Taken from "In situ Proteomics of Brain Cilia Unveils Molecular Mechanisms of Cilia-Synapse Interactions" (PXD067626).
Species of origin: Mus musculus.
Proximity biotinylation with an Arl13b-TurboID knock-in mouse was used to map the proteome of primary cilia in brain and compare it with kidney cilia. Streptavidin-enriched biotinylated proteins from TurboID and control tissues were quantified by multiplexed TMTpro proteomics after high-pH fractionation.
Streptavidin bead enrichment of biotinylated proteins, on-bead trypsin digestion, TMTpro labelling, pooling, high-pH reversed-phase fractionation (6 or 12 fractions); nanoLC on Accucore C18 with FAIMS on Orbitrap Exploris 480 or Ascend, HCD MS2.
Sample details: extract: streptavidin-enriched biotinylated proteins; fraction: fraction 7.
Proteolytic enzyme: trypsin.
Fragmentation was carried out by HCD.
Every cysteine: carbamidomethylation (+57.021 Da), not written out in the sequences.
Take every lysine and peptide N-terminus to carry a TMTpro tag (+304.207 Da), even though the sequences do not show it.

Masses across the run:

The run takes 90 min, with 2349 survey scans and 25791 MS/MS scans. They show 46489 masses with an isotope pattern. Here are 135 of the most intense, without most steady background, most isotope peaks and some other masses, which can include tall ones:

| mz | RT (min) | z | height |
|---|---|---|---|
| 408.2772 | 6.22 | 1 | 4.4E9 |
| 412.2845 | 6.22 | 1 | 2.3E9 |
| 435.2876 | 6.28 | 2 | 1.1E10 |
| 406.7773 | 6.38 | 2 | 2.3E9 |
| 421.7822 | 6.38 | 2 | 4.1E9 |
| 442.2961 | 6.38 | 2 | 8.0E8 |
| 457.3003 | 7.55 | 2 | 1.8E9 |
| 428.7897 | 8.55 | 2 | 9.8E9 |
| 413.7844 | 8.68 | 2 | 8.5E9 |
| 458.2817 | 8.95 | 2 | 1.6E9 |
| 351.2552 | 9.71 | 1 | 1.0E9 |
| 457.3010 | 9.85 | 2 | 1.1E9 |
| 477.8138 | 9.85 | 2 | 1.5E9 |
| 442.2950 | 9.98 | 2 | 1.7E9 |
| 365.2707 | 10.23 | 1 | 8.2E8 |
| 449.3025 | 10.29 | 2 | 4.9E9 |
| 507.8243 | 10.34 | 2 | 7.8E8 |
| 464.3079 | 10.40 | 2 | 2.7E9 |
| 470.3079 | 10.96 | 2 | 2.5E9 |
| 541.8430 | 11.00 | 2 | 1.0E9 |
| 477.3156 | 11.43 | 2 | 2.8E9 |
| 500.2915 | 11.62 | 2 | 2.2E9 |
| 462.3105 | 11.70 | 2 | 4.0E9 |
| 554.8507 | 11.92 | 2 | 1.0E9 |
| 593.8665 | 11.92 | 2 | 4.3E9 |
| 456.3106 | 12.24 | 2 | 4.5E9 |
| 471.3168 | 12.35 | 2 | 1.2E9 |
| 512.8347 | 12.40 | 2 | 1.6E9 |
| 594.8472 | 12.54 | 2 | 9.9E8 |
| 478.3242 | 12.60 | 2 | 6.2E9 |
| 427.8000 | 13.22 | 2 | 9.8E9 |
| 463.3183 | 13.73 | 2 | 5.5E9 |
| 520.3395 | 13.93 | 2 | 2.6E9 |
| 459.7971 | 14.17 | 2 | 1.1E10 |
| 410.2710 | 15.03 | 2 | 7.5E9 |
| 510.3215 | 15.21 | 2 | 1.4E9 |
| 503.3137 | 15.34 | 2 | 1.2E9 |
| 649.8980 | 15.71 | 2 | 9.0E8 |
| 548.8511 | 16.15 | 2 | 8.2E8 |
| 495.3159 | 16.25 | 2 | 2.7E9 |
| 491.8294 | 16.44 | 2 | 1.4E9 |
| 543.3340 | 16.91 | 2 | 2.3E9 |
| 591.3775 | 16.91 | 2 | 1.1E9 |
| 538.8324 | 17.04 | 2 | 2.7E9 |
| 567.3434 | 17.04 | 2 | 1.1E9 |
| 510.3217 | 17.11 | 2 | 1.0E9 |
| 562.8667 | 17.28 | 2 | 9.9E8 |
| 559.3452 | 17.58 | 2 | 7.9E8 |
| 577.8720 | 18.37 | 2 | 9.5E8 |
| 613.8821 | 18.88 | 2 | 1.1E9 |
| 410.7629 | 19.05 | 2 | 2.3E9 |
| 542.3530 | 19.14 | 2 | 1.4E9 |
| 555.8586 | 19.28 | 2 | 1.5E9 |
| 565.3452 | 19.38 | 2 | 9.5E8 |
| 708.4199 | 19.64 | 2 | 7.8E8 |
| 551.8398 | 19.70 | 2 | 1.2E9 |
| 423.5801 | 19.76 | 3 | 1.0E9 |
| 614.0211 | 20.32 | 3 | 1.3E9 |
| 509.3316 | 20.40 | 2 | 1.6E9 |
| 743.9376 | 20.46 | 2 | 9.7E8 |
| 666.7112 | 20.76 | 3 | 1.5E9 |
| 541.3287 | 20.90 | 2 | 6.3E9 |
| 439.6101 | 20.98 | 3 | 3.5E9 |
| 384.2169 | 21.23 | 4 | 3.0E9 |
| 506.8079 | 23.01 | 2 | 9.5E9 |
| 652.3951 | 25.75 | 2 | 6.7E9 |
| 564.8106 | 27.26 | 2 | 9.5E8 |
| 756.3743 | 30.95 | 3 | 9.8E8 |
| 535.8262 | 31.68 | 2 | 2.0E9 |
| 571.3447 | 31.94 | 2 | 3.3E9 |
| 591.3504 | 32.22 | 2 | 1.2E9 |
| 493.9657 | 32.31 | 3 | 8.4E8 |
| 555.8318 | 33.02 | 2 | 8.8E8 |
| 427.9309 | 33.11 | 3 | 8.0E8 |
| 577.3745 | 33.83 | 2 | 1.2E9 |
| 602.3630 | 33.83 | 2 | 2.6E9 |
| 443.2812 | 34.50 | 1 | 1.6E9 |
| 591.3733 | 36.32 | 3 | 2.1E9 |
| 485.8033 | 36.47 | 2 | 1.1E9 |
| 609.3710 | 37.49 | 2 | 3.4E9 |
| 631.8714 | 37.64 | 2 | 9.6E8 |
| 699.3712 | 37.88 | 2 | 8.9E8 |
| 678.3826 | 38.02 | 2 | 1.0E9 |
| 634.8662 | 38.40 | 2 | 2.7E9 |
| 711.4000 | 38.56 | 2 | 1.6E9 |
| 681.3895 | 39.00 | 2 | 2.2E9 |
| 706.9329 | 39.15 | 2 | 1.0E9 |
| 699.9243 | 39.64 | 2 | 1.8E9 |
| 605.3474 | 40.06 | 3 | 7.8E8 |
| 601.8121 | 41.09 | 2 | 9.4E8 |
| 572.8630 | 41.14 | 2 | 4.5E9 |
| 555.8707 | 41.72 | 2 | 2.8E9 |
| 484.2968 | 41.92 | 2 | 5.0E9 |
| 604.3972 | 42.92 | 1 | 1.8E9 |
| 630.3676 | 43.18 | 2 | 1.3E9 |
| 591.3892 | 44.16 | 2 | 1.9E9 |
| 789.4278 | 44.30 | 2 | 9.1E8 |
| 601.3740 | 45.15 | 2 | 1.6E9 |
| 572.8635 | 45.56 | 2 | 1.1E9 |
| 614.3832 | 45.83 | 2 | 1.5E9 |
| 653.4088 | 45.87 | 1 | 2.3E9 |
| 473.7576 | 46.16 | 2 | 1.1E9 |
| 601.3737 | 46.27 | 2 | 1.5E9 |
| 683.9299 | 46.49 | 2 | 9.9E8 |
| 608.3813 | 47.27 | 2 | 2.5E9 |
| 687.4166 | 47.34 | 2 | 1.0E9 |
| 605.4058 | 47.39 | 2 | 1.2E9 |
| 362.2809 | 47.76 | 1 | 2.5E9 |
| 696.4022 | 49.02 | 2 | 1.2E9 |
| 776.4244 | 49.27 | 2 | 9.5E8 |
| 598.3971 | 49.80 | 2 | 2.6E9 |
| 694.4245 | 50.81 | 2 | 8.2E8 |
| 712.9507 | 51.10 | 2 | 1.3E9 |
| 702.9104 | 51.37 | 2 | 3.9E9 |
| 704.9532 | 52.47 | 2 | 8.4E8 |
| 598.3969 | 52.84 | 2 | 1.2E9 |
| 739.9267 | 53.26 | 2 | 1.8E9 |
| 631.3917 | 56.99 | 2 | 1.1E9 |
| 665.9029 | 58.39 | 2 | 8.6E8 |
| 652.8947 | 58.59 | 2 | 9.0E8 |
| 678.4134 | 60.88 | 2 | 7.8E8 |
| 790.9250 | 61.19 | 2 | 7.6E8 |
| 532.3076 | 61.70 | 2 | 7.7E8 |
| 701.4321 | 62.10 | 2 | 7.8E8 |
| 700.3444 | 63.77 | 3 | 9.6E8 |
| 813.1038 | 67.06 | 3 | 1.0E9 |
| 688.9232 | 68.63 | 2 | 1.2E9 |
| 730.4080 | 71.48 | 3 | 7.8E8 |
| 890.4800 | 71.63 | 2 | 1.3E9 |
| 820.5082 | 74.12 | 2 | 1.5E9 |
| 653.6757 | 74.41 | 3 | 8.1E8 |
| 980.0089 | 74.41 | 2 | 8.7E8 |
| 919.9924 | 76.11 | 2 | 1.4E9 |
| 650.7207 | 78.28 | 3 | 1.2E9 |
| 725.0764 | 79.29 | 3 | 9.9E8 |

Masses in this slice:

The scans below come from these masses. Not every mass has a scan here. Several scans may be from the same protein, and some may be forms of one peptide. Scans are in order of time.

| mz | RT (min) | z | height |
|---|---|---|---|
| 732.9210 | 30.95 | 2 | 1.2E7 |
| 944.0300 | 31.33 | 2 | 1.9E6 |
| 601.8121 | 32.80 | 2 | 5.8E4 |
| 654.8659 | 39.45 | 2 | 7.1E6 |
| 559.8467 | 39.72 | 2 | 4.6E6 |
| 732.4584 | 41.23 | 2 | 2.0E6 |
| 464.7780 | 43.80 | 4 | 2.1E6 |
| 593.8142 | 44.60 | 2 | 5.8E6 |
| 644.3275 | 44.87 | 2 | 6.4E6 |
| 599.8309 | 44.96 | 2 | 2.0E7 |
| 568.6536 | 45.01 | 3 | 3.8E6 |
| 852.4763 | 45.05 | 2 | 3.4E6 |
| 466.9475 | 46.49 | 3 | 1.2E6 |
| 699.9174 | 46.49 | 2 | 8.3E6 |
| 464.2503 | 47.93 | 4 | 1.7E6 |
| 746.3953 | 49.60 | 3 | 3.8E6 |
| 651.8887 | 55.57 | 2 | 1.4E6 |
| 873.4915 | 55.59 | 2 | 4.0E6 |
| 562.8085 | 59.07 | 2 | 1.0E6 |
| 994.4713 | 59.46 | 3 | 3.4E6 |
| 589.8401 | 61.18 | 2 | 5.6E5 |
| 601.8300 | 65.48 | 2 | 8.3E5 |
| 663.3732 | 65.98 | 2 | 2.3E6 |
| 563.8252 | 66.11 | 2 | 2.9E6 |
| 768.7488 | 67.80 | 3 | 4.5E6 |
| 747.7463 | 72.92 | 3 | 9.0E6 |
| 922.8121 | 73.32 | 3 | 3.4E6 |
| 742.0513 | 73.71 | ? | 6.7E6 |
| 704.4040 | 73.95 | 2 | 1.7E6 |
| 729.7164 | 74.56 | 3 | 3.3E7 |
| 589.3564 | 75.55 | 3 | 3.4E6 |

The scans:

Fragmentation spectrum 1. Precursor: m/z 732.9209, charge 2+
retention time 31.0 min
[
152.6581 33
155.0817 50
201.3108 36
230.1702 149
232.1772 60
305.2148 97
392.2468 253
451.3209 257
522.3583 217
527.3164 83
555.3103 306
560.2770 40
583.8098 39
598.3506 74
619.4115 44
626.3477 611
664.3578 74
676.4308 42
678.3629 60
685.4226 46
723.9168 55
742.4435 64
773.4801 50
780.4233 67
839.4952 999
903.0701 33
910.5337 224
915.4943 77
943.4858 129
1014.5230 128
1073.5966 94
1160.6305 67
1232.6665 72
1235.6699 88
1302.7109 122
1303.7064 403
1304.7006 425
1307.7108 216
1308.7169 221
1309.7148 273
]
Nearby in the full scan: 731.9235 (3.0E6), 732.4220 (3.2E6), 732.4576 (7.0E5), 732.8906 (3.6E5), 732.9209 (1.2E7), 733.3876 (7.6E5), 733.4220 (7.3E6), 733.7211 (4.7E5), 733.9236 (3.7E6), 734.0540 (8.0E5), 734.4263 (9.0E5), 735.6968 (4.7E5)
Annotated peaks:
  451.3209 y1
  522.3583 y2
  685.4226 y3
  742.4435 y4
  839.4952 y5
  910.5337 y6
  1073.5966 y7
  392.2468 b1
  555.3103 b2
  626.3477 b3
  780.4233 b5
  943.4858 b6
  1014.5230 b7
  527.3164 a2
  598.3506 a3
  915.4943 a6
  723.9168 p-H2O++
  155.0817 int(PG)
  305.2148 whole tag
Likeliest peptide: SYAPGYAK - 0.99
From: Contactin-associated protein-like 2 (Cntnap2, Q9CPW0)

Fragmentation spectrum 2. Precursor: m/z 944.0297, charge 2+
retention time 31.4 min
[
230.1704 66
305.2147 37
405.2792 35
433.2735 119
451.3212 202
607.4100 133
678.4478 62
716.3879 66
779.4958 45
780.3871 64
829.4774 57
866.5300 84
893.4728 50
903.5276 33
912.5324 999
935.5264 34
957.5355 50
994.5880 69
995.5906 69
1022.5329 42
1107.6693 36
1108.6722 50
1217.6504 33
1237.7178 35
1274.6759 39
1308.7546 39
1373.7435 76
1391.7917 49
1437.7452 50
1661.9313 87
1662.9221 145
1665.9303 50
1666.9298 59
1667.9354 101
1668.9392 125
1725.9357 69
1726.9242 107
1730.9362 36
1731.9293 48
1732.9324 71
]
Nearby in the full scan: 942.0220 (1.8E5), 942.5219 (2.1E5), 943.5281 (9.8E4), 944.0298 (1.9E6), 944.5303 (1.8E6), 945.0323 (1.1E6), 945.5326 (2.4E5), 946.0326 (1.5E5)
Annotated peaks:
  451.3212 y1
  607.4100 y3
  678.4478 y4
  779.4958 y5
  866.5300 y6
  994.5880 y7
  1107.6693 y8
  433.2735 b1
  780.3871 b4
  893.4728 b5
  716.3879 b4-CH4SO
  829.4774 b5-CH4SO
  957.5355 b6-CH4SO
  405.2792 a1
  305.2147 whole tag
  995.5906 y7 isotope
Likeliest peptide: QM[Oxidation]AEIQSTAGVK - 0.99
From: Neurexin-1 (Nrxn1, Q9CS84)

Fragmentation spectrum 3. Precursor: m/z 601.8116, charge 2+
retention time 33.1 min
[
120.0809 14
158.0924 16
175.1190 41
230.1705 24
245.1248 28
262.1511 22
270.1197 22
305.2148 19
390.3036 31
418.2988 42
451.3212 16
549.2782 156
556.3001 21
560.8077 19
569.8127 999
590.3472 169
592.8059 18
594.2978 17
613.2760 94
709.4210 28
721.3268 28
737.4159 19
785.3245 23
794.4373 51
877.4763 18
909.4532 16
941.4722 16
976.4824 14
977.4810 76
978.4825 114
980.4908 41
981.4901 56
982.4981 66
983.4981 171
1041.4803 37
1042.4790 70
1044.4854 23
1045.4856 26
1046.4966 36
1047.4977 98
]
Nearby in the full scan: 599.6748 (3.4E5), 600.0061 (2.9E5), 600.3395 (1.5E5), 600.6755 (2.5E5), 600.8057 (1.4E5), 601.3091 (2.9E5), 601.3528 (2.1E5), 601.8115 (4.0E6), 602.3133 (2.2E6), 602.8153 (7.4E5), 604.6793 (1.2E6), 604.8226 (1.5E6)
Annotated peaks:
  175.1190 y1
  262.1511 y2
  613.2760 y5
  785.3245 y7
  418.2988 b1
  590.3472 b3
  737.4159 b4
  794.4373 b5
  941.4722 b6
  158.0924 y1-NH3
  245.1248 y2-NH3
  549.2782 y5-CH4SO
  721.3268 y7-CH4SO
  877.4763 b6-CH4SO
  390.3036 a1
  709.4210 a4
  569.8127 p-CH4SO++
  592.8059 p-H2O++
  120.0809 immonium F
  305.2148 whole tag
Likeliest peptide: IGDFGM[Oxidation]SR - 0.99
From: NT-3 growth factor receptor (Ntrk3, Q6VNS1) (or a close relative)

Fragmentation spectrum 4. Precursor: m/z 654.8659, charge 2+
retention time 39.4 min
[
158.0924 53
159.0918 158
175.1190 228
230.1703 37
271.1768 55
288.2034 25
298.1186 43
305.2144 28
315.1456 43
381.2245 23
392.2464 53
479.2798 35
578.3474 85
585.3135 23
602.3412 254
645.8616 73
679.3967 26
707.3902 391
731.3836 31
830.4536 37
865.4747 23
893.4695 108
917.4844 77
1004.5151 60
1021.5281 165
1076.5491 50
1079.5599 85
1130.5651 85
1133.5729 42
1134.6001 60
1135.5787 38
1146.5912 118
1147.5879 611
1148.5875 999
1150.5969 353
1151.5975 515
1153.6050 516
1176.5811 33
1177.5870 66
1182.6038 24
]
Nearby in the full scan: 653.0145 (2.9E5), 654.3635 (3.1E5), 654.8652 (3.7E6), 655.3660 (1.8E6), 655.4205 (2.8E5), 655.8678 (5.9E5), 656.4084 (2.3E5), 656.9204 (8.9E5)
Annotated peaks:
  175.1190 y1
  288.2034 y2
  602.3412 y4
  731.3836 y5
  830.4536 y6
  917.4844 y7
  392.2464 b1
  479.2798 b2
  578.3474 b3
  707.3902 b4
  893.4695 b5
  1021.5281 b6
  158.0924 y1-NH3
  271.1768 y2-NH3
  585.3135 y4-NH3
  679.3967 a4
  865.4747 a5
  645.8616 p-H2O++
  159.0918 immonium W
  305.2144 whole tag
Likeliest peptide: SSVEWQIR - 0.99
From: Argininosuccinate lyase (Asl, Q91YI0)

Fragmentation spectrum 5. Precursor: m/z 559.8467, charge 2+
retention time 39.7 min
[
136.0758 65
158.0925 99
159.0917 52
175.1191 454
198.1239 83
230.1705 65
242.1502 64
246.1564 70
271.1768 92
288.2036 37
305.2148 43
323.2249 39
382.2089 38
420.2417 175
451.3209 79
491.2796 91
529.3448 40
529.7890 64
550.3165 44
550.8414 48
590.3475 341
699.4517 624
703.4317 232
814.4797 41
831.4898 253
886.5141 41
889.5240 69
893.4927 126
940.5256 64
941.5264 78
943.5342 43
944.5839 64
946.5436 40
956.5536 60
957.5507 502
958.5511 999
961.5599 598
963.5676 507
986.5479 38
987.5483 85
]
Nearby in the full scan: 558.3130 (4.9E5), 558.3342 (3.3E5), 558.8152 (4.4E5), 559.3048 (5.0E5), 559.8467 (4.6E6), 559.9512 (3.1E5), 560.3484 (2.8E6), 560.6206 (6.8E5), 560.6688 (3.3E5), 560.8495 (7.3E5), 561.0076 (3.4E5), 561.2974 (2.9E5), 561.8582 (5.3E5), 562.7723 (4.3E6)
Annotated peaks:
  175.1191 y1
  288.2036 y2
  529.3448 y4
  699.4517 y6
  420.2417 b1
  491.2796 b2
  590.3475 b3
  703.4317 b4
  831.4898 b5
  158.0925 y1-NH3
  271.1768 y2-NH3
  550.8414 p-H2O++
  305.2148 whole tag
Likeliest peptide: DAVLQLR - 0.99
From: Mitochondrial nicotinamide adenine dinucleotide transporter SLC25A51 (Slc25a51, Q5HZI9)

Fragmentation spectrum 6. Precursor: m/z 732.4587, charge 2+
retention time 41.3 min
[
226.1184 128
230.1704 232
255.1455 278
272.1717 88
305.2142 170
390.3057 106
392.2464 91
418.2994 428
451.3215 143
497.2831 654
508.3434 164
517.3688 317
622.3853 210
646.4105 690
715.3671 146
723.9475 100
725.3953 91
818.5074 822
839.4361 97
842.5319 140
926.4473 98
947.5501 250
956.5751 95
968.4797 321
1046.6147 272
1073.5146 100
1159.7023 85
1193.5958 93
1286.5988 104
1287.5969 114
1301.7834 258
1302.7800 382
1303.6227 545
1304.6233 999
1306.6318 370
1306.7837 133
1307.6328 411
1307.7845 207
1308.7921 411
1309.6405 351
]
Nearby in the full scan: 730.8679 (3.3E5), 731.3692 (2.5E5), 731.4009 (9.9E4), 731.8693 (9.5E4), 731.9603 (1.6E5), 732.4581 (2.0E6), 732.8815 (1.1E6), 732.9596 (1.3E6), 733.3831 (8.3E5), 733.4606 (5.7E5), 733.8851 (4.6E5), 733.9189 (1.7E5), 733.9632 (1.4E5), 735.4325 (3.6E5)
Annotated peaks:
  451.3215 y1
  508.3434 y2
  622.3853 y3
  818.5074 y5
  947.5501 y6
  1046.6147 y7
  418.2994 b1
  517.3688 b2
  646.4105 b3
  842.5319 b5
  956.5751 b6
  390.3057 a1
  723.9475 p-NH3++
  305.2142 whole tag
Likeliest peptide: LVEPVNGK - 0.50 or IVEPVNGK - 0.50
Mass alone cannot separate the I and L versions.
From: Neurexin-1 (Nrxn1, Q9CS84) (or a close relative)

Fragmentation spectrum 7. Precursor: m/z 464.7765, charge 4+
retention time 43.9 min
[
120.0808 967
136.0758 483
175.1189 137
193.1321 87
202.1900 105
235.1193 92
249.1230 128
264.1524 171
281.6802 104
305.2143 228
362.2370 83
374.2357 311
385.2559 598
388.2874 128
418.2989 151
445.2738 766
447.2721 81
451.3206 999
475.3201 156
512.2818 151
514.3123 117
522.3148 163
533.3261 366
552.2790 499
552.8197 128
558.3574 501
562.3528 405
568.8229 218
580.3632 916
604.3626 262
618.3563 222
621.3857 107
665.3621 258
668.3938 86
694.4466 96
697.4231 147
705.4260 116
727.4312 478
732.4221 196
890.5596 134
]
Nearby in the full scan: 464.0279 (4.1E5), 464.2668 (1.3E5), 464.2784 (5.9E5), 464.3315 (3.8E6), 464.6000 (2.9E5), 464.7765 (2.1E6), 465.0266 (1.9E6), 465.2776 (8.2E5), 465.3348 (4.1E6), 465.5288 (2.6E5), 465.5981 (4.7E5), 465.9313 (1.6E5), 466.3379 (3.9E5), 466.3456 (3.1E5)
Annotated peaks:
  175.1189 y1
  385.2559 y3
  193.1321 y3++
  522.3148 y4
  621.3857 y5
  890.5596 y8
  514.3123 y9++
  362.2370 b1
  475.3201 b2
  604.3626 b3
  732.4221 b4
  512.2818 b7++
  568.8229 b8++
  618.3563 b9++
  447.2721 int(VHPL)
  305.2143 whole tag
Likeliest peptide: GLEQPHGLVVHPLR - 0.99
From: Prolow-density lipoprotein receptor-related protein 1 (Lrp1, Q91ZX7)

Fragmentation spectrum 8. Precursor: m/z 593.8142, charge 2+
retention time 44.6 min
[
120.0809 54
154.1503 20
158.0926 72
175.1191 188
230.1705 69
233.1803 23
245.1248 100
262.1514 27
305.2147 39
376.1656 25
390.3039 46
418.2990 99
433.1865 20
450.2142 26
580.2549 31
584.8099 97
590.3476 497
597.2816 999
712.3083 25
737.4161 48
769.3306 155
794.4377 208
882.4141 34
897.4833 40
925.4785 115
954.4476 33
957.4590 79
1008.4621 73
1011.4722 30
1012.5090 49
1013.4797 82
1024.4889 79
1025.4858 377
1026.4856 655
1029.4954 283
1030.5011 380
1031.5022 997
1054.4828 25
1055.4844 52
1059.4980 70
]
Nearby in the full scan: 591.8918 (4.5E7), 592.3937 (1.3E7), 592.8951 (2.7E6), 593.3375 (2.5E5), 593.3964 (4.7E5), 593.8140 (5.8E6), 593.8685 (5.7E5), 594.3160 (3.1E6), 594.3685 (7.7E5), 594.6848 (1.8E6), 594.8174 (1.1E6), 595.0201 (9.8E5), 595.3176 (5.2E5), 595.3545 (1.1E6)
Compared with scan 3, this peptide measures about 15.99 Da lighter. Recurring here: scan 3's b1, b3, b4, b5, y1 and y2. Moved by the same mass: that scan's b6 to 925.4785, y5 to 597.2816, y7 to 769.3306.
Annotated peaks:
  175.1191 y1
  262.1514 y2
  450.2142 y4
  597.2816 y5
  712.3083 y6
  769.3306 y7
  418.2990 b1
  590.3476 b3
  737.4161 b4
  794.4377 b5
  925.4785 b6
  1012.5090 b7
  158.0926 y1-NH3
  245.1248 y2-NH3
  376.1656 y3-NH3
  433.1865 y4-NH3
  580.2549 y5-NH3
  390.3039 a1
  897.4833 a6
  584.8099 p-H2O++
  120.0809 immonium F
  305.2147 whole tag
Likeliest peptide: IGDFGMSR - 0.99
From: NT-3 growth factor receptor (Ntrk3, Q6VNS1) (or a close relative)

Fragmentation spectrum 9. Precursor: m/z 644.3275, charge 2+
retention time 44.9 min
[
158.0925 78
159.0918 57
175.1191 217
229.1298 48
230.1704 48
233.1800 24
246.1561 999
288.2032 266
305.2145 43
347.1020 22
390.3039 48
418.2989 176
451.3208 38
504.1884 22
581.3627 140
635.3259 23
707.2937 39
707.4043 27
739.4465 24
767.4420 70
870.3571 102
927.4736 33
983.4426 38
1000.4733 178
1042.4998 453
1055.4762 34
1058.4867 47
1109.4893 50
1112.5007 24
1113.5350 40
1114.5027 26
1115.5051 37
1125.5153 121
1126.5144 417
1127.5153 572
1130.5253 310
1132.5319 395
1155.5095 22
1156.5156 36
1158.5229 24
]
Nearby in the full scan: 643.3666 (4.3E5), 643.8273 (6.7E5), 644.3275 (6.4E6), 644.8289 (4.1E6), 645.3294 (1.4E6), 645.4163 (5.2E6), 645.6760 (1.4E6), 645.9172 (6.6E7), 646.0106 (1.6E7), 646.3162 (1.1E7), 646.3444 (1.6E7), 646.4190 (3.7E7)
Annotated peaks:
  175.1191 y1
  246.1561 y2
  707.2937 y5
  870.3571 y6
  418.2989 b1
  581.3627 b2
  767.4420 b3
  927.4736 b4
  1042.4998 b5
  1113.5350 b6
  158.0925 y1-NH3
  229.1298 y2-NH3
  504.1884 y4-NH3
  390.3039 a1
  739.4465 a3
  635.3259 p-H2O++
  347.1020 int(CDA)
  159.0918 immonium W
  305.2145 whole tag
Likeliest peptide: LYWCDAR - 0.99
From: Prolow-density lipoprotein receptor-related protein 1 (Lrp1, Q91ZX7) (or a close relative)

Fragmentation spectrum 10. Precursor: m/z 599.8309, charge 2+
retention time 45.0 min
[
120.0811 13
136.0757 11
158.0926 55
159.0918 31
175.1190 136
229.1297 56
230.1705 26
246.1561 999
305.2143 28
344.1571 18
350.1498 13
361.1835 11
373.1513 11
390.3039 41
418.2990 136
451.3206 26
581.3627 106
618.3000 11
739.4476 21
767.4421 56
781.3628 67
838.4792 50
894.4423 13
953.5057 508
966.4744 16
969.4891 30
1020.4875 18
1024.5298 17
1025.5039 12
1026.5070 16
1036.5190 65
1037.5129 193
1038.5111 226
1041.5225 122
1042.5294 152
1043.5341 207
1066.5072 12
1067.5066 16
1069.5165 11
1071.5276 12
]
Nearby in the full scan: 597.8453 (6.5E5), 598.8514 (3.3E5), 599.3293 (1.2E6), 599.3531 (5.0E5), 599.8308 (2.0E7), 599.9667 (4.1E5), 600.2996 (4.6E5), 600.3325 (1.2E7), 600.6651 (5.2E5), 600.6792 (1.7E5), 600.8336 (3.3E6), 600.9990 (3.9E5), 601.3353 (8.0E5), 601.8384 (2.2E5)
Annotated peaks:
  175.1190 y1
  246.1561 y2
  361.1835 y3
  618.3000 y5
  781.3628 y6
  418.2990 b1
  581.3627 b2
  767.4421 b3
  838.4792 b4
  953.5057 b5
  158.0926 y1-NH3
  229.1297 y2-NH3
  344.1571 y3-NH3
  390.3039 a1
  739.4476 a3
  350.1498 int(YW)
  373.1513 int(WAD)
  136.0757 immonium Y
  159.0918 immonium W
  305.2143 whole tag
Likeliest peptide: IYWADAR - 0.99
From: Prolow-density lipoprotein receptor-related protein 1 (Lrp1, Q91ZX7)

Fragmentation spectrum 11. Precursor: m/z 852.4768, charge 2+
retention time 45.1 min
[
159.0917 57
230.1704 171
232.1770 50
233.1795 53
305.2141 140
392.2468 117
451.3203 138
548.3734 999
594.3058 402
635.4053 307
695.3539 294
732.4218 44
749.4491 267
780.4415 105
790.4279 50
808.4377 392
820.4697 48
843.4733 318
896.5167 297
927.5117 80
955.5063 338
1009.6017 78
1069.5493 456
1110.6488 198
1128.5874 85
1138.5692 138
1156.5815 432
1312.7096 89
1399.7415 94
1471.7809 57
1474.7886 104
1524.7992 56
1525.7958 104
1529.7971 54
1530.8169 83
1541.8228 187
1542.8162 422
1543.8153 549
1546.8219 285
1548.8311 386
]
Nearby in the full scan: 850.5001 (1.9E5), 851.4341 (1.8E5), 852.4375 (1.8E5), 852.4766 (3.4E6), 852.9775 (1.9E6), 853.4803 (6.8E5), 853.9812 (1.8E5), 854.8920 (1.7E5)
Annotated peaks:
  451.3203 y1
  548.3734 y2
  635.4053 y3
  749.4491 y4
  896.5167 y5
  1009.6017 y6
  1110.6488 y7
  1312.7096 y9
  392.2468 b1
  594.3058 b3
  695.3539 b4
  808.4377 b5
  955.5063 b6
  1069.5493 b7
  1156.5815 b8
  732.4218 y4-NH3
  790.4279 b5-H2O
  1138.5692 b8-H2O
  780.4415 a5
  927.5117 a6
  1128.5874 a8
  843.4733 p-H2O++
  305.2141 whole tag
Likeliest peptide: SSDTLFNSPK - 0.99
From: Contactin-associated protein-like 2 (Cntnap2, Q9CPW0)

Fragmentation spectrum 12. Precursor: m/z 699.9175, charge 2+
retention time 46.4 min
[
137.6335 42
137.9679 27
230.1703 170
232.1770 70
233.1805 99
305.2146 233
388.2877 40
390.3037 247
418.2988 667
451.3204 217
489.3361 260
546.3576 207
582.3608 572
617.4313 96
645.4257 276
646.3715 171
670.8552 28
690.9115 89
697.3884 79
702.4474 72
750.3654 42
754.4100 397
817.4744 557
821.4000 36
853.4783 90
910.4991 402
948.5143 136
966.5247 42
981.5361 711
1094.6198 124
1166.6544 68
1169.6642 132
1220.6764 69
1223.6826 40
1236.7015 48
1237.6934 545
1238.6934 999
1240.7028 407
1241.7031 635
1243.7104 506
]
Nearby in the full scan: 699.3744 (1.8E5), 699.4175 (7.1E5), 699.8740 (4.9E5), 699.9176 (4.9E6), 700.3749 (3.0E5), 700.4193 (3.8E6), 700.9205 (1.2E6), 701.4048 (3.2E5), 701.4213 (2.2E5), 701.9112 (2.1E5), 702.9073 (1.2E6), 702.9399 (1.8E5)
Annotated peaks:
  451.3204 y1
  582.3608 y2
  697.3884 y3
  754.4100 y4
  853.4783 y5
  910.4991 y6
  981.5361 y7
  418.2988 b1
  489.3361 b2
  546.3576 b3
  645.4257 b4
  702.4474 b5
  817.4744 b6
  948.5143 b7
  390.3037 a1
  617.4313 a4
  690.9115 p-H2O++
  305.2146 whole tag
Likeliest peptide: IAGVGDMK - 0.99
From: Mitochondrial nicotinamide adenine dinucleotide transporter SLC25A51 (Slc25a51, Q5HZI9)

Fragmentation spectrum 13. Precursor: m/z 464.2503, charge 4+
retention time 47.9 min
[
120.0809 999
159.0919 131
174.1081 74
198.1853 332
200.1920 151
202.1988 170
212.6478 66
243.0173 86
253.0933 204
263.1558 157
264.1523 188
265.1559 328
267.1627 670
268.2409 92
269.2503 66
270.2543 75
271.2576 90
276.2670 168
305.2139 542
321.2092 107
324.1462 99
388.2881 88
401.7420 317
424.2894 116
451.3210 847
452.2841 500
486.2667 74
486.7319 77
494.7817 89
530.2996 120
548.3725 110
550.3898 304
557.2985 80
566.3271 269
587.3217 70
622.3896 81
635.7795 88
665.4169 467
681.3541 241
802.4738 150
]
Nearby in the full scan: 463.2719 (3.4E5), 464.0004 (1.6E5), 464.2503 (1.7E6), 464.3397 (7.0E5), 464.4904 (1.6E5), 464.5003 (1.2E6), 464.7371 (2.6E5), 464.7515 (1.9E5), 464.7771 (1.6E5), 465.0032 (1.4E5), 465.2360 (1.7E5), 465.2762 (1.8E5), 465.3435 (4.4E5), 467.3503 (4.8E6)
Annotated peaks:
  451.3210 y1
  550.3898 y2
  665.4169 y3
  802.4738 y4
  401.7420 y4++
  494.7817 y5++
  530.2996 y6++
  587.3217 y7++
  452.2841 b1
  566.3271 b2
  681.3541 b3
  486.2667 y5-NH3++
  424.2894 a1
  253.0933 int(HD)
  324.1462 int(WH)
  120.0809 immonium F
  159.0919 immonium W
  305.2139 whole tag
Likeliest peptide: FNDNAWHDVK - 0.99
From: Neurexin-1 (Nrxn1, Q9CS84) (or a close relative)

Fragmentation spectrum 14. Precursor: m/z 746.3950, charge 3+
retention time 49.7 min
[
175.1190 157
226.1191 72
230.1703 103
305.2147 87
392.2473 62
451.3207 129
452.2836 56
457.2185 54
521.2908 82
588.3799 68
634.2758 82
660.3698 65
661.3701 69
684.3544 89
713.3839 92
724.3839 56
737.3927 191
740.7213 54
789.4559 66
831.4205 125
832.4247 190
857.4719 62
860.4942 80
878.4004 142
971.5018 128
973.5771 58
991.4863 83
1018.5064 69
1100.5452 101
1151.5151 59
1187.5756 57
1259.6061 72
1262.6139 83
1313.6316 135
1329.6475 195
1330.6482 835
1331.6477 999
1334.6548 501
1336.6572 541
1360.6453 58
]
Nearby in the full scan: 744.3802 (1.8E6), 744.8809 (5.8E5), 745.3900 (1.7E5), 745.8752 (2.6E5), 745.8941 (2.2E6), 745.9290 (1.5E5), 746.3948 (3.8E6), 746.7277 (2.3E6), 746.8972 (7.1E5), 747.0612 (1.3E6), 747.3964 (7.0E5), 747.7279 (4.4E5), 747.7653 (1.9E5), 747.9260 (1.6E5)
Annotated peaks:
  451.3207 y1
  588.3799 y2
  789.4559 y4
  860.4942 y5
  973.5771 y6
  878.4004 b6
  991.4863 b7
  1151.5151 b8
  740.7213 p-NH3+++
  305.2147 whole tag
Likeliest peptide: PGGCSDICLLANSHK - 0.90
From: Prolow-density lipoprotein receptor-related protein 1 (Lrp1, Q91ZX7)

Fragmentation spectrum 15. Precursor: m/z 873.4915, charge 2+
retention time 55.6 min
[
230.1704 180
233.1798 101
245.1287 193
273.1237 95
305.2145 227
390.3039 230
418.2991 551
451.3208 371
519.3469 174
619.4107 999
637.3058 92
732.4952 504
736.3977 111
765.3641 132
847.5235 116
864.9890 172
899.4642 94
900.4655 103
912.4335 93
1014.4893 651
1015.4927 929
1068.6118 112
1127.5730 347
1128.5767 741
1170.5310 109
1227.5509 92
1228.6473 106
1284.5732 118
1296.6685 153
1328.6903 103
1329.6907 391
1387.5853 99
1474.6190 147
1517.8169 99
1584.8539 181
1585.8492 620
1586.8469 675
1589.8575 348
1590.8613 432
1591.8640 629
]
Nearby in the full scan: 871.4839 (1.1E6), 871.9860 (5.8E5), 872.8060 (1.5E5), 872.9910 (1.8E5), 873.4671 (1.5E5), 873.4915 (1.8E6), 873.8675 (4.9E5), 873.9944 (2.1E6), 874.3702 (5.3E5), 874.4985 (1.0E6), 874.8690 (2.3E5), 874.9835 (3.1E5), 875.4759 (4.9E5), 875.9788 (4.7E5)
Annotated peaks:
  451.3208 y1
  619.4107 y3
  732.4952 y4
  847.5235 y5
  1328.6903 y9
  418.2991 b1
  519.3469 b2
  736.3977 b4
  899.4642 b5
  1014.4893 b6
  1127.5730 b7
  390.3039 a1
  305.2145 whole tag
  900.4655 b5 isotope
Likeliest peptide: ITCGYDLPAK - 0.99
From: ADP-ribose glycohydrolase MACROD2 (Macrod2, Q3UYG8)

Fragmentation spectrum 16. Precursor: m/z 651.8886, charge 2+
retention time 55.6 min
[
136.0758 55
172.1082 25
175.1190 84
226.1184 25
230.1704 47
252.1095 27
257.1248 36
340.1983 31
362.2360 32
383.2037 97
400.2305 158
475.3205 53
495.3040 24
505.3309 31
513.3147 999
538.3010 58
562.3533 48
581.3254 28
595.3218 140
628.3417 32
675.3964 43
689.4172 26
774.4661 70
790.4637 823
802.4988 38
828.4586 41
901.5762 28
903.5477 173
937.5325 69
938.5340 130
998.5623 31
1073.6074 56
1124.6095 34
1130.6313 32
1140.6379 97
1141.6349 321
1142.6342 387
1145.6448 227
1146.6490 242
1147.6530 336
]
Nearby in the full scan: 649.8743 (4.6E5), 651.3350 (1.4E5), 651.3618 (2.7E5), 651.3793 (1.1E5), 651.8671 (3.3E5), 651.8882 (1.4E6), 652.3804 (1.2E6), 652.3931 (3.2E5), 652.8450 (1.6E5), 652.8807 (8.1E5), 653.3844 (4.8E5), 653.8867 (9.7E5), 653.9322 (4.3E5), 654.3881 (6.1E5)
Annotated peaks:
  175.1190 y1
  400.2305 y4
  513.3147 y5
  628.3417 y6
  828.4586 y8
  362.2360 b1
  475.3205 b2
  562.3533 b3
  790.4637 b5
  903.5477 b6
  383.2037 y4-NH3
  226.1184 int(PAG)
Likeliest peptide: GLSLDIPAGR - 0.99
From: Prolow-density lipoprotein receptor-related protein 1 (Lrp1, Q91ZX7)

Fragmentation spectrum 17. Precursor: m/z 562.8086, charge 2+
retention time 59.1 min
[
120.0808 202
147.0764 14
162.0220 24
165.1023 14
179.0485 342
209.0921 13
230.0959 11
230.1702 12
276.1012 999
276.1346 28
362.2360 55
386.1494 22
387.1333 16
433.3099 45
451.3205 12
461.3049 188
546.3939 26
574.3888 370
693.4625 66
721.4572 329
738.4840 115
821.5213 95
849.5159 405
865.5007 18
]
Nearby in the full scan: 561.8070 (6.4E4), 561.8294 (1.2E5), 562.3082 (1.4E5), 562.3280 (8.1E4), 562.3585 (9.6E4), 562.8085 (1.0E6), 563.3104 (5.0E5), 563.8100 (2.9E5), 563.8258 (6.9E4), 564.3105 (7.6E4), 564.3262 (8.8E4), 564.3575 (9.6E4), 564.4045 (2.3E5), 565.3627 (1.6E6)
Annotated peaks:
  179.0485 y1
  276.1012 y2
  362.2360 b1
  461.3049 b2
  574.3888 b3
  721.4572 b4
  849.5159 b5
  386.1494 y3-H2O
  387.1333 y3-NH3
  433.3099 a2
  546.3939 a3
  693.4625 a4
  821.5213 a5
  276.1346 int(FQ)
  120.0808 immonium F
Likeliest peptide: GVLFQPC - 0.99
From: Prolow-density lipoprotein receptor-related protein 1 (Lrp1, Q91ZX7)

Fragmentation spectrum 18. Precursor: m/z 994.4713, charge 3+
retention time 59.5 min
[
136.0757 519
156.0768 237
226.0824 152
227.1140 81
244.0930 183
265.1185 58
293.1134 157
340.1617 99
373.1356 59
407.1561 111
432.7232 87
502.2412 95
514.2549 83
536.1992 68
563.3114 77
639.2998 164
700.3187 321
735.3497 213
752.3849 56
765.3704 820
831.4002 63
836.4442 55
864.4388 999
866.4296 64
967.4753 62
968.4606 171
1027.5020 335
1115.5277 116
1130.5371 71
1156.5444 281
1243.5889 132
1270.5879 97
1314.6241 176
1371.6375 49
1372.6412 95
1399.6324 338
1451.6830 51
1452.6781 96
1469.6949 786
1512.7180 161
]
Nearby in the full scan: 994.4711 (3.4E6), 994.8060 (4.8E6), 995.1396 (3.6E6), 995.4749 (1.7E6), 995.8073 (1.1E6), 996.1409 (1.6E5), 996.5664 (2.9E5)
Annotated peaks: no ion series assigned
Likeliest peptide: unidentified

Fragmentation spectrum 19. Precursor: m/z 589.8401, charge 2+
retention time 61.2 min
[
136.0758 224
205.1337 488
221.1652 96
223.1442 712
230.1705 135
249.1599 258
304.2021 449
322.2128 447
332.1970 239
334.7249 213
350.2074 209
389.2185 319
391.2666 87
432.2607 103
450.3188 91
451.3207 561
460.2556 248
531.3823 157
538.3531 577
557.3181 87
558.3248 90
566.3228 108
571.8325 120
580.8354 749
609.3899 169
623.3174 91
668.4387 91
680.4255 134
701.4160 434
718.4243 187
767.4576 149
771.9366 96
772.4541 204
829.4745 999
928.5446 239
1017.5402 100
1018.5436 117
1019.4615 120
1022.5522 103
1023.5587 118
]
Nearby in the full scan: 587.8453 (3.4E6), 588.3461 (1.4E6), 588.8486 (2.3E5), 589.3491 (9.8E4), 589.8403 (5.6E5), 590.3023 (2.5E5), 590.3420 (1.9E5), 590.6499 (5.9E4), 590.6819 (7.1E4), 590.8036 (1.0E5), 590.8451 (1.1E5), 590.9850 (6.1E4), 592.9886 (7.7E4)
Annotated peaks: no ion series assigned
Likeliest peptide: none found

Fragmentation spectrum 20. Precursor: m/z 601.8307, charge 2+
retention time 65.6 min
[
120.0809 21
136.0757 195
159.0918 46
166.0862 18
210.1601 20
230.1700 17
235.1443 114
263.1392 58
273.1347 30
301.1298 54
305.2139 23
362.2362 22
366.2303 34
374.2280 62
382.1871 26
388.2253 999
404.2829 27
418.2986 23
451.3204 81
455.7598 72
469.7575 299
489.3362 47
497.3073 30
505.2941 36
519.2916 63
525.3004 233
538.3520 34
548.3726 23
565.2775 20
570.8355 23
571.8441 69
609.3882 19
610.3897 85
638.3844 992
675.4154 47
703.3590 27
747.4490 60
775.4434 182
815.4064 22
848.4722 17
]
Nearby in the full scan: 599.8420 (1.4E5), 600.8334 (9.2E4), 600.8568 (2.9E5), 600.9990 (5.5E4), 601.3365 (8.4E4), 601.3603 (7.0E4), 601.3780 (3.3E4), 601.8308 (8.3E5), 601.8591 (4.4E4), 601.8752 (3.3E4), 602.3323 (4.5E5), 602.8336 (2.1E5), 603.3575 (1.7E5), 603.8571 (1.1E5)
Annotated peaks:
  166.0862 y1
  565.2775 y4
  362.2362 b1
  525.3004 b2
  638.3844 b3
  775.4434 b4
  388.2253 b4++
  469.7575 b5++
  519.2916 b6++
  497.3073 a2
  610.3897 a3
  747.4490 a4
  235.1443 int(YV-CO)
  263.1392 int(YV)
  273.1347 int(HY-CO)
  301.1298 int(HY)
  120.0809 immonium F
  136.0757 immonium Y
  305.2139 whole tag
Likeliest peptide: GYLHYVF - 0.50 or GYIHYVF - 0.50
Mass alone cannot separate the I and L versions.
From: Neurexin-1 (Nrxn1, Q9CS84) (or a close relative)

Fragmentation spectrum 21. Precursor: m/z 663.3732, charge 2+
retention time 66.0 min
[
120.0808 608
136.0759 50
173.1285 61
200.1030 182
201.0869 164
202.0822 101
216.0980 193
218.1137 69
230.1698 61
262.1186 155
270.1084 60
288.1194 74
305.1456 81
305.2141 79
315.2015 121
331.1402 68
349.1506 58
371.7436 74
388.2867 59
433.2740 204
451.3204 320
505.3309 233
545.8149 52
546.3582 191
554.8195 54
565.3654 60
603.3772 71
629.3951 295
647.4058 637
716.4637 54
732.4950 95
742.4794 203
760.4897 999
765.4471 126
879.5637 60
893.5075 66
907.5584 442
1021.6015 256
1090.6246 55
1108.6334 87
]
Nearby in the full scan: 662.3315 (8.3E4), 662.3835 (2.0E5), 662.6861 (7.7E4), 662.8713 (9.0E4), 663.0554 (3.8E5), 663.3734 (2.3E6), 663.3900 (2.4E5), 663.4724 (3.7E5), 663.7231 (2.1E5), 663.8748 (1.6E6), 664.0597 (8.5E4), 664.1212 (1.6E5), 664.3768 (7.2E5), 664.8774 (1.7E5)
Annotated peaks:
  218.1137 y2
  305.1456 y3
  433.2740 b1
  546.3582 b2
  647.4058 b3
  760.4897 b4
  907.5584 b5
  1021.6015 b6
  1108.6334 b7
  200.1030 y2-H2O
  201.0869 y2-NH3
  288.1194 y3-NH3
  629.3951 b3-H2O
  742.4794 b4-H2O
  1090.6246 b7-H2O
  732.4950 a4
  879.5637 a5
  202.0822 int(NS)
  216.0980 int(SQ)
  262.1186 int(FN)
  331.1402 int(FNS-H2O)
  349.1506 int(FNS)
  120.0808 immonium F
  305.2141 whole tag
Likeliest peptide: QLTIFNSQA - 0.99
From: Neurexin-1 (Nrxn1, Q9CS84) (or a close relative)

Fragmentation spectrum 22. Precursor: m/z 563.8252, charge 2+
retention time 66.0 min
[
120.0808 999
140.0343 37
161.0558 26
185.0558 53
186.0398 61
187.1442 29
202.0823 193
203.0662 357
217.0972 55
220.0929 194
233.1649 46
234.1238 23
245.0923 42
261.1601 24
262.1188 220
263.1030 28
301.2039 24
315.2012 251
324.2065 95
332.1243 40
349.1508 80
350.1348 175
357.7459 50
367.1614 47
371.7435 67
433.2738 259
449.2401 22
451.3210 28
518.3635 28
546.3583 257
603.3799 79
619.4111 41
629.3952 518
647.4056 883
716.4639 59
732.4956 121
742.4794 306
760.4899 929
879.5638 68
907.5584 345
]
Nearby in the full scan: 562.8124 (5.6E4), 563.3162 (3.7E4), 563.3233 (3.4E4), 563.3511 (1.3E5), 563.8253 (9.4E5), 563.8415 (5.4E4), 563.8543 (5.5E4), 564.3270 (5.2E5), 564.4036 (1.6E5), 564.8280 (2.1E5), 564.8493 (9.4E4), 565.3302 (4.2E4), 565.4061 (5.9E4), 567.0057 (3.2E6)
Relative to scan 21, this peptide measures about 199.10 Da lighter. Recurring here: that scan's b1, b2, b3, b4 and b5.
Annotated peaks:
  220.0929 y2
  367.1614 y3
  433.2738 b1
  546.3583 b2
  647.4056 b3
  760.4899 b4
  907.5584 b5
  202.0823 y2-H2O
  203.0662 y2-NH3
  349.1508 y3-H2O
  350.1348 y3-NH3
  629.3952 b3-H2O
  742.4794 b4-H2O
  518.3635 a2
  619.4111 a3
  732.4956 a4
  879.5638 a5
  233.1649 int(IF-CO)
  234.1238 int(FN-CO)
  261.1601 int(IF)
  262.1188 int(FN)
  120.0808 immonium F
Likeliest peptide: QLTIFNS - 0.98
From: Neurexin-1 (Nrxn1, Q9CS84) (or a close relative)

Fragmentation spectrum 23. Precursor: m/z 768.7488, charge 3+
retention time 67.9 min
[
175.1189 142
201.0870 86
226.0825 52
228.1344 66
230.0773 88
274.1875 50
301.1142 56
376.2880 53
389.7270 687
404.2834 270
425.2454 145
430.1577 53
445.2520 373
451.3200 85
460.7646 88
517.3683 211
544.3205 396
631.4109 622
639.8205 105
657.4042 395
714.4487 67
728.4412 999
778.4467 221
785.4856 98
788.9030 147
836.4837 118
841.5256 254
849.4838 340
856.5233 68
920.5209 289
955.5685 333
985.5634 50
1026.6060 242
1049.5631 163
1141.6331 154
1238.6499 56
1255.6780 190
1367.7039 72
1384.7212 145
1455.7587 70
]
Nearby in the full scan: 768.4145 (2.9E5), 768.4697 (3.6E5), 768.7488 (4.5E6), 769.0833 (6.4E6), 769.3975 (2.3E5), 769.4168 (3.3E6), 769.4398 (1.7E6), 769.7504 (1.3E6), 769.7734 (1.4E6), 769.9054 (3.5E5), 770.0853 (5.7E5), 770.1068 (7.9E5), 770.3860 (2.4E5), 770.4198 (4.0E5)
Annotated peaks:
  175.1189 y1
  274.1875 y2
  445.2520 y4
  544.3205 y5
  657.4042 y6
  728.4412 y7
  841.5256 y8
  955.5685 y9
  1026.6060 y10
  1141.6331 y11
  1255.6780 y12
  1384.7212 y13
  1455.7587 y14
  404.2834 b1
  517.3683 b2
  631.4109 b3
  778.4467 b4
  849.4838 b5
  920.5209 b6
  1049.5631 b7
  1238.6499 y12-NH3
  1367.7039 y13-NH3
  714.4487 b4-CH4SO
  785.4856 b5-CH4SO
  856.5233 b6-CH4SO
  985.5634 b7-CH4SO
  376.2880 a1
  201.0870 int(AE)
  228.1344 int(LN)
  230.0773 int(ND)
  301.1142 int(NDA)
  430.1577 int(AEND)
Likeliest peptide: VLNM[Oxidation]AAENDANIAIVGNVR - 0.99
From: Neurexin-1 (Nrxn1, Q9CS84)

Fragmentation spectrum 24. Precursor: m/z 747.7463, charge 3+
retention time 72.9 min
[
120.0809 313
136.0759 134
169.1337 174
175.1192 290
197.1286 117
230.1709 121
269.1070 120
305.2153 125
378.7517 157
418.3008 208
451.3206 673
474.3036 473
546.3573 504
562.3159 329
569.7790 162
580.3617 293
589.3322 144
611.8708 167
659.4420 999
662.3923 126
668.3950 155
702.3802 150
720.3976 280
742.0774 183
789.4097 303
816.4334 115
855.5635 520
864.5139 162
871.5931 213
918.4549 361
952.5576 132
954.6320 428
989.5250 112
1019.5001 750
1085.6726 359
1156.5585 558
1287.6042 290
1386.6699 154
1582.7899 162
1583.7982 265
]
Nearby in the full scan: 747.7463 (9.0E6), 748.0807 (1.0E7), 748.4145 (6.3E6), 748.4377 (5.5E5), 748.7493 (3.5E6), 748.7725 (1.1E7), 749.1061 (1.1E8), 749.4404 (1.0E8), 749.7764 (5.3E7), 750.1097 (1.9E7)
Annotated peaks:
  175.1192 y1
  474.3036 y4
  589.3322 y5
  789.4097 y7
  918.4549 y8
  1019.5001 y9
  1156.5585 y10
  1287.6042 y11
  1386.6699 y12
  1582.7899 y14
  418.3008 b1
  546.3573 b2
  659.4420 b3
  855.5635 b5
  954.6320 b6
  1085.6726 b7
  611.8708 b8++
  662.3923 b9++
  569.7790 y10-H2O++
  742.0774 p-NH3+++
  169.1337 int(PV-CO)
  197.1286 int(PV)
  269.1070 int(MH)
  305.2153 whole tag
  1583.7982 y14 isotope
Likeliest peptide: IQLPVVMHTEAEDVSLR - 0.99
From: Neurexin-1 (Nrxn1, Q9CS84)

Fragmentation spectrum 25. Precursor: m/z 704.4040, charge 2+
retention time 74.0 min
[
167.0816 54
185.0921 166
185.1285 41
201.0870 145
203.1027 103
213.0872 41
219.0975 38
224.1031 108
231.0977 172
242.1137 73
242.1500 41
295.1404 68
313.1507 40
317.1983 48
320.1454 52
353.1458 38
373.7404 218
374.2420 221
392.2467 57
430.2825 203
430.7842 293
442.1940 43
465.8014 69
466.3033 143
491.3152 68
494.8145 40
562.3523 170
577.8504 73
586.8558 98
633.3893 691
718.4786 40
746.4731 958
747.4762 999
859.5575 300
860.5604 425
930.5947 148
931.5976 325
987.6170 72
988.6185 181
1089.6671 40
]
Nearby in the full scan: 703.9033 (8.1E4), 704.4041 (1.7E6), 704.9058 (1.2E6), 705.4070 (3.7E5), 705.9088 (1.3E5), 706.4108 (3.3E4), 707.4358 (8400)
Annotated peaks:
  219.0975 y2
  320.1454 y3
  392.2467 b1
  491.3152 b2
  562.3523 b3
  633.3893 b4
  746.4731 b5
  859.5575 b6
  930.5947 b7
  987.6170 b8
  201.0870 y2-H2O
  718.4786 a5
  242.1500 int(VAA)
Likeliest peptide: SVAALLAGTTEA - 0.99
From: Mitochondrial nicotinamide adenine dinucleotide transporter SLC25A51 (Slc25a51, Q5HZI9)

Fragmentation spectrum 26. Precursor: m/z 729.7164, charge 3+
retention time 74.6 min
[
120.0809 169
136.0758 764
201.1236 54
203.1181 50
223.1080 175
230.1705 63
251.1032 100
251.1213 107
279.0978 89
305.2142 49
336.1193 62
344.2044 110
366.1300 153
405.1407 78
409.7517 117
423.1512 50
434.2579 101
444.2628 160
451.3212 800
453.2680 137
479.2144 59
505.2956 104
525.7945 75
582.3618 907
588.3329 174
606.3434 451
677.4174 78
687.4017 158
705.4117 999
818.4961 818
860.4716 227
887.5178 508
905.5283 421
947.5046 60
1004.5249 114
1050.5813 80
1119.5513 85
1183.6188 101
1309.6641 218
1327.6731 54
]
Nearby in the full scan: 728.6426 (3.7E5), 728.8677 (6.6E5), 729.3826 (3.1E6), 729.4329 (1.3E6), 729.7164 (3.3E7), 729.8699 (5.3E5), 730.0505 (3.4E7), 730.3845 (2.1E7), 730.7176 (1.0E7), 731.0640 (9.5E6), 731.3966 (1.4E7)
Annotated peaks:
  451.3212 y1
  582.3618 y2
  860.4716 y4
  947.5046 y5
  1004.5249 y6
  1119.5513 y7
  434.2579 b1
  505.2956 b2
  606.3434 b3
  705.4117 b4
  818.4961 b5
  905.5283 b6
  1183.6188 b8
  1327.6731 b10
  588.3329 b3-H2O
  687.4017 b4-H2O
  887.5178 b6-H2O
  1050.5813 b7-H2O
  1309.6641 b10-H2O
  677.4174 a4
  201.1236 int(TV)
  223.1080 int(SY-CO)
  251.1032 int(SY)
  279.0978 int(YD)
  336.1193 int(YDG)
  366.1300 int(SYD)
  423.1512 int(SYDG)
  479.2144 int(LSYD)
  120.0809 immonium F
  136.0758 immonium Y
  305.2142 whole tag
Likeliest peptide: EATVLSYDGSMFMK - 0.99
From: Neurexin-1 (Nrxn1, Q9CS84)

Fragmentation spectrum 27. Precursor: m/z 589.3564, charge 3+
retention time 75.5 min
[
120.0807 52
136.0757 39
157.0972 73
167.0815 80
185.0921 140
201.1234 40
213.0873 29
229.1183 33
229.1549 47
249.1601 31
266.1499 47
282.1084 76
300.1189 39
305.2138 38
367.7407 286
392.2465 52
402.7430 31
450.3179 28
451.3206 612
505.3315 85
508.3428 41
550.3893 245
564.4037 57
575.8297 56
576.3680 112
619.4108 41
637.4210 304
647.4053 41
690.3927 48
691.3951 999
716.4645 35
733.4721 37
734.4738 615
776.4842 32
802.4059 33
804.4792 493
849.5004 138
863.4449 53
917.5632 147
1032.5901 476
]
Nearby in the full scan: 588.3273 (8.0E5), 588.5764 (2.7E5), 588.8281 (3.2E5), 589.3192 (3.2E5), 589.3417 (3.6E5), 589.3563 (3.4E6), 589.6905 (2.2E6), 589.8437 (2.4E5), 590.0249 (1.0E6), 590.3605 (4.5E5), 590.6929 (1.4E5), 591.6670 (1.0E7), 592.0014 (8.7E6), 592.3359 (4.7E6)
Annotated peaks:
  451.3206 y1
  550.3893 y2
  637.4210 y3
  734.4738 y4
  367.7407 y4++
  849.5004 y5
  392.2465 b1
  505.3315 b2
  576.3680 b3
  691.3951 b4
  804.4792 b5
  917.5632 b6
  1032.5901 b7
  619.4108 y3-H2O
  716.4645 y4-H2O
  776.4842 a5
  157.0972 int(PS-CO)
  167.0815 int(PS-H2O)
  185.0921 int(PS)
  201.1234 int(DI-CO)
  213.0873 int(DP)
  229.1183 int(DI)
  282.1084 int(DPS-H2O)
  300.1189 int(DPS)
  305.2138 whole tag
Likeliest peptide: SLADILDPSVK - 0.99
From: Protein Shroom2 (Shroom2, A2ALU4)

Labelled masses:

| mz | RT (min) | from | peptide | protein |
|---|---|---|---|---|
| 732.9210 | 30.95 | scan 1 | SYAPGYAK | Cntnap2 |
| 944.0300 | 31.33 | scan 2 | QM[Oxidation]AEIQSTAGVK | Nrxn1 |
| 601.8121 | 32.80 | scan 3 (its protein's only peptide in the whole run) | IGDFGM[Oxidation]SR | Ntrk3 (or a close relative) (rests on one peptide) |
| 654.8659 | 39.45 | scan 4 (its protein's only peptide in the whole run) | SSVEWQIR | Asl (rests on one peptide) |
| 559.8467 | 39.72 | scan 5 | DAVLQLR | Slc25a51 |
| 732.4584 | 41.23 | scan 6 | LVEPVNGK (I or L uncertain) | Nrxn1 (or a close relative) |
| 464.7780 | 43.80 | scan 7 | GLEQPHGLVVHPLR | Lrp1 |
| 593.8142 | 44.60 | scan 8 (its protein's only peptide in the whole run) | IGDFGMSR | Ntrk3 (or a close relative) (rests on one peptide) |
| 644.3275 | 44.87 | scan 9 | LYWCDAR | Lrp1 (or a close relative) |
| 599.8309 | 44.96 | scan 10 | IYWADAR | Lrp1 |
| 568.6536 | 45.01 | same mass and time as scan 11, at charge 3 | SSDTLFNSPK | Cntnap2 |
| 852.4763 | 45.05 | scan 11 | SSDTLFNSPK | Cntnap2 |
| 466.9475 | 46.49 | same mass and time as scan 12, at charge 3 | IAGVGDMK | Slc25a51 |
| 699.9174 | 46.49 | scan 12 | IAGVGDMK | Slc25a51 |
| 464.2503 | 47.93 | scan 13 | FNDNAWHDVK | Nrxn1 (or a close relative) |
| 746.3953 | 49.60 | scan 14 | PGGCSDICLLANSHK | Lrp1 |
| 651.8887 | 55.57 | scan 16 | GLSLDIPAGR | Lrp1 |
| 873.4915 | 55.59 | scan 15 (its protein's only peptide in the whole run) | ITCGYDLPAK | Macrod2 (rests on one peptide) |
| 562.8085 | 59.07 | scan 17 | GVLFQPC | Lrp1 |
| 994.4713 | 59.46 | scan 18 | not assigned | - |
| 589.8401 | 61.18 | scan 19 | not assigned | - |
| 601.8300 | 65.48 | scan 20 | GYLHYVF (I or L uncertain) | Nrxn1 (or a close relative) |
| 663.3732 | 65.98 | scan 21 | QLTIFNSQA | Nrxn1 (or a close relative) |
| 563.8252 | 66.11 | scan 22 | QLTIFNS | Nrxn1 (or a close relative) |
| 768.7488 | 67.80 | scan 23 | VLNM[Oxidation]AAENDANIAIVGNVR | Nrxn1 |
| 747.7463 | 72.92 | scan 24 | IQLPVVMHTEAEDVSLR | Nrxn1 |
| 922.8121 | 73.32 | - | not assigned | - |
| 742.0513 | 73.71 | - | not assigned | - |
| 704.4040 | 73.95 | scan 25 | SVAALLAGTTEA | Slc25a51 |
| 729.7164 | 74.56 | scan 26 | EATVLSYDGSMFMK | Nrxn1 |
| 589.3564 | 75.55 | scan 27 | SLADILDPSVK | Shroom2 |

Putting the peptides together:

- Scans 1 and 11: 2 peptides of Contactin-associated protein-like 2 (Cntnap2, Q9CPW0). These scans cover residues 57-64 and 1142-1151 of its 1332 residues.
- Scans 2, 6, 13, 20, 21, 22, 23, 24 and 26: 9 peptides of Neurexin-1 (Nrxn1, Q9CS84). These scans cover residues 354-371, 665-676, 722-752, 967-973, 1279-1287 and 1314-1332 of its 1514 residues. 5 of the peptides could also come from a close relative.
- Scans 5, 12 and 25: 3 peptides of Mitochondrial nicotinamide adenine dinucleotide transporter SLC25A51 (Slc25a51, Q5HZI9). These scans cover residues 25-32, 67-73 and 123-134 of its 298 residues.
- Scans 7, 9, 10, 14, 16 and 17: 6 peptides of Prolow-density lipoprotein receptor-related protein 1 (Lrp1, Q91ZX7). These scans cover residues 487-501, 704-713, 1701-1714, 2067-2073, 2655-2661 and 3204-3210 of its 4545 residues. 1 of the peptides could also come from a close relative.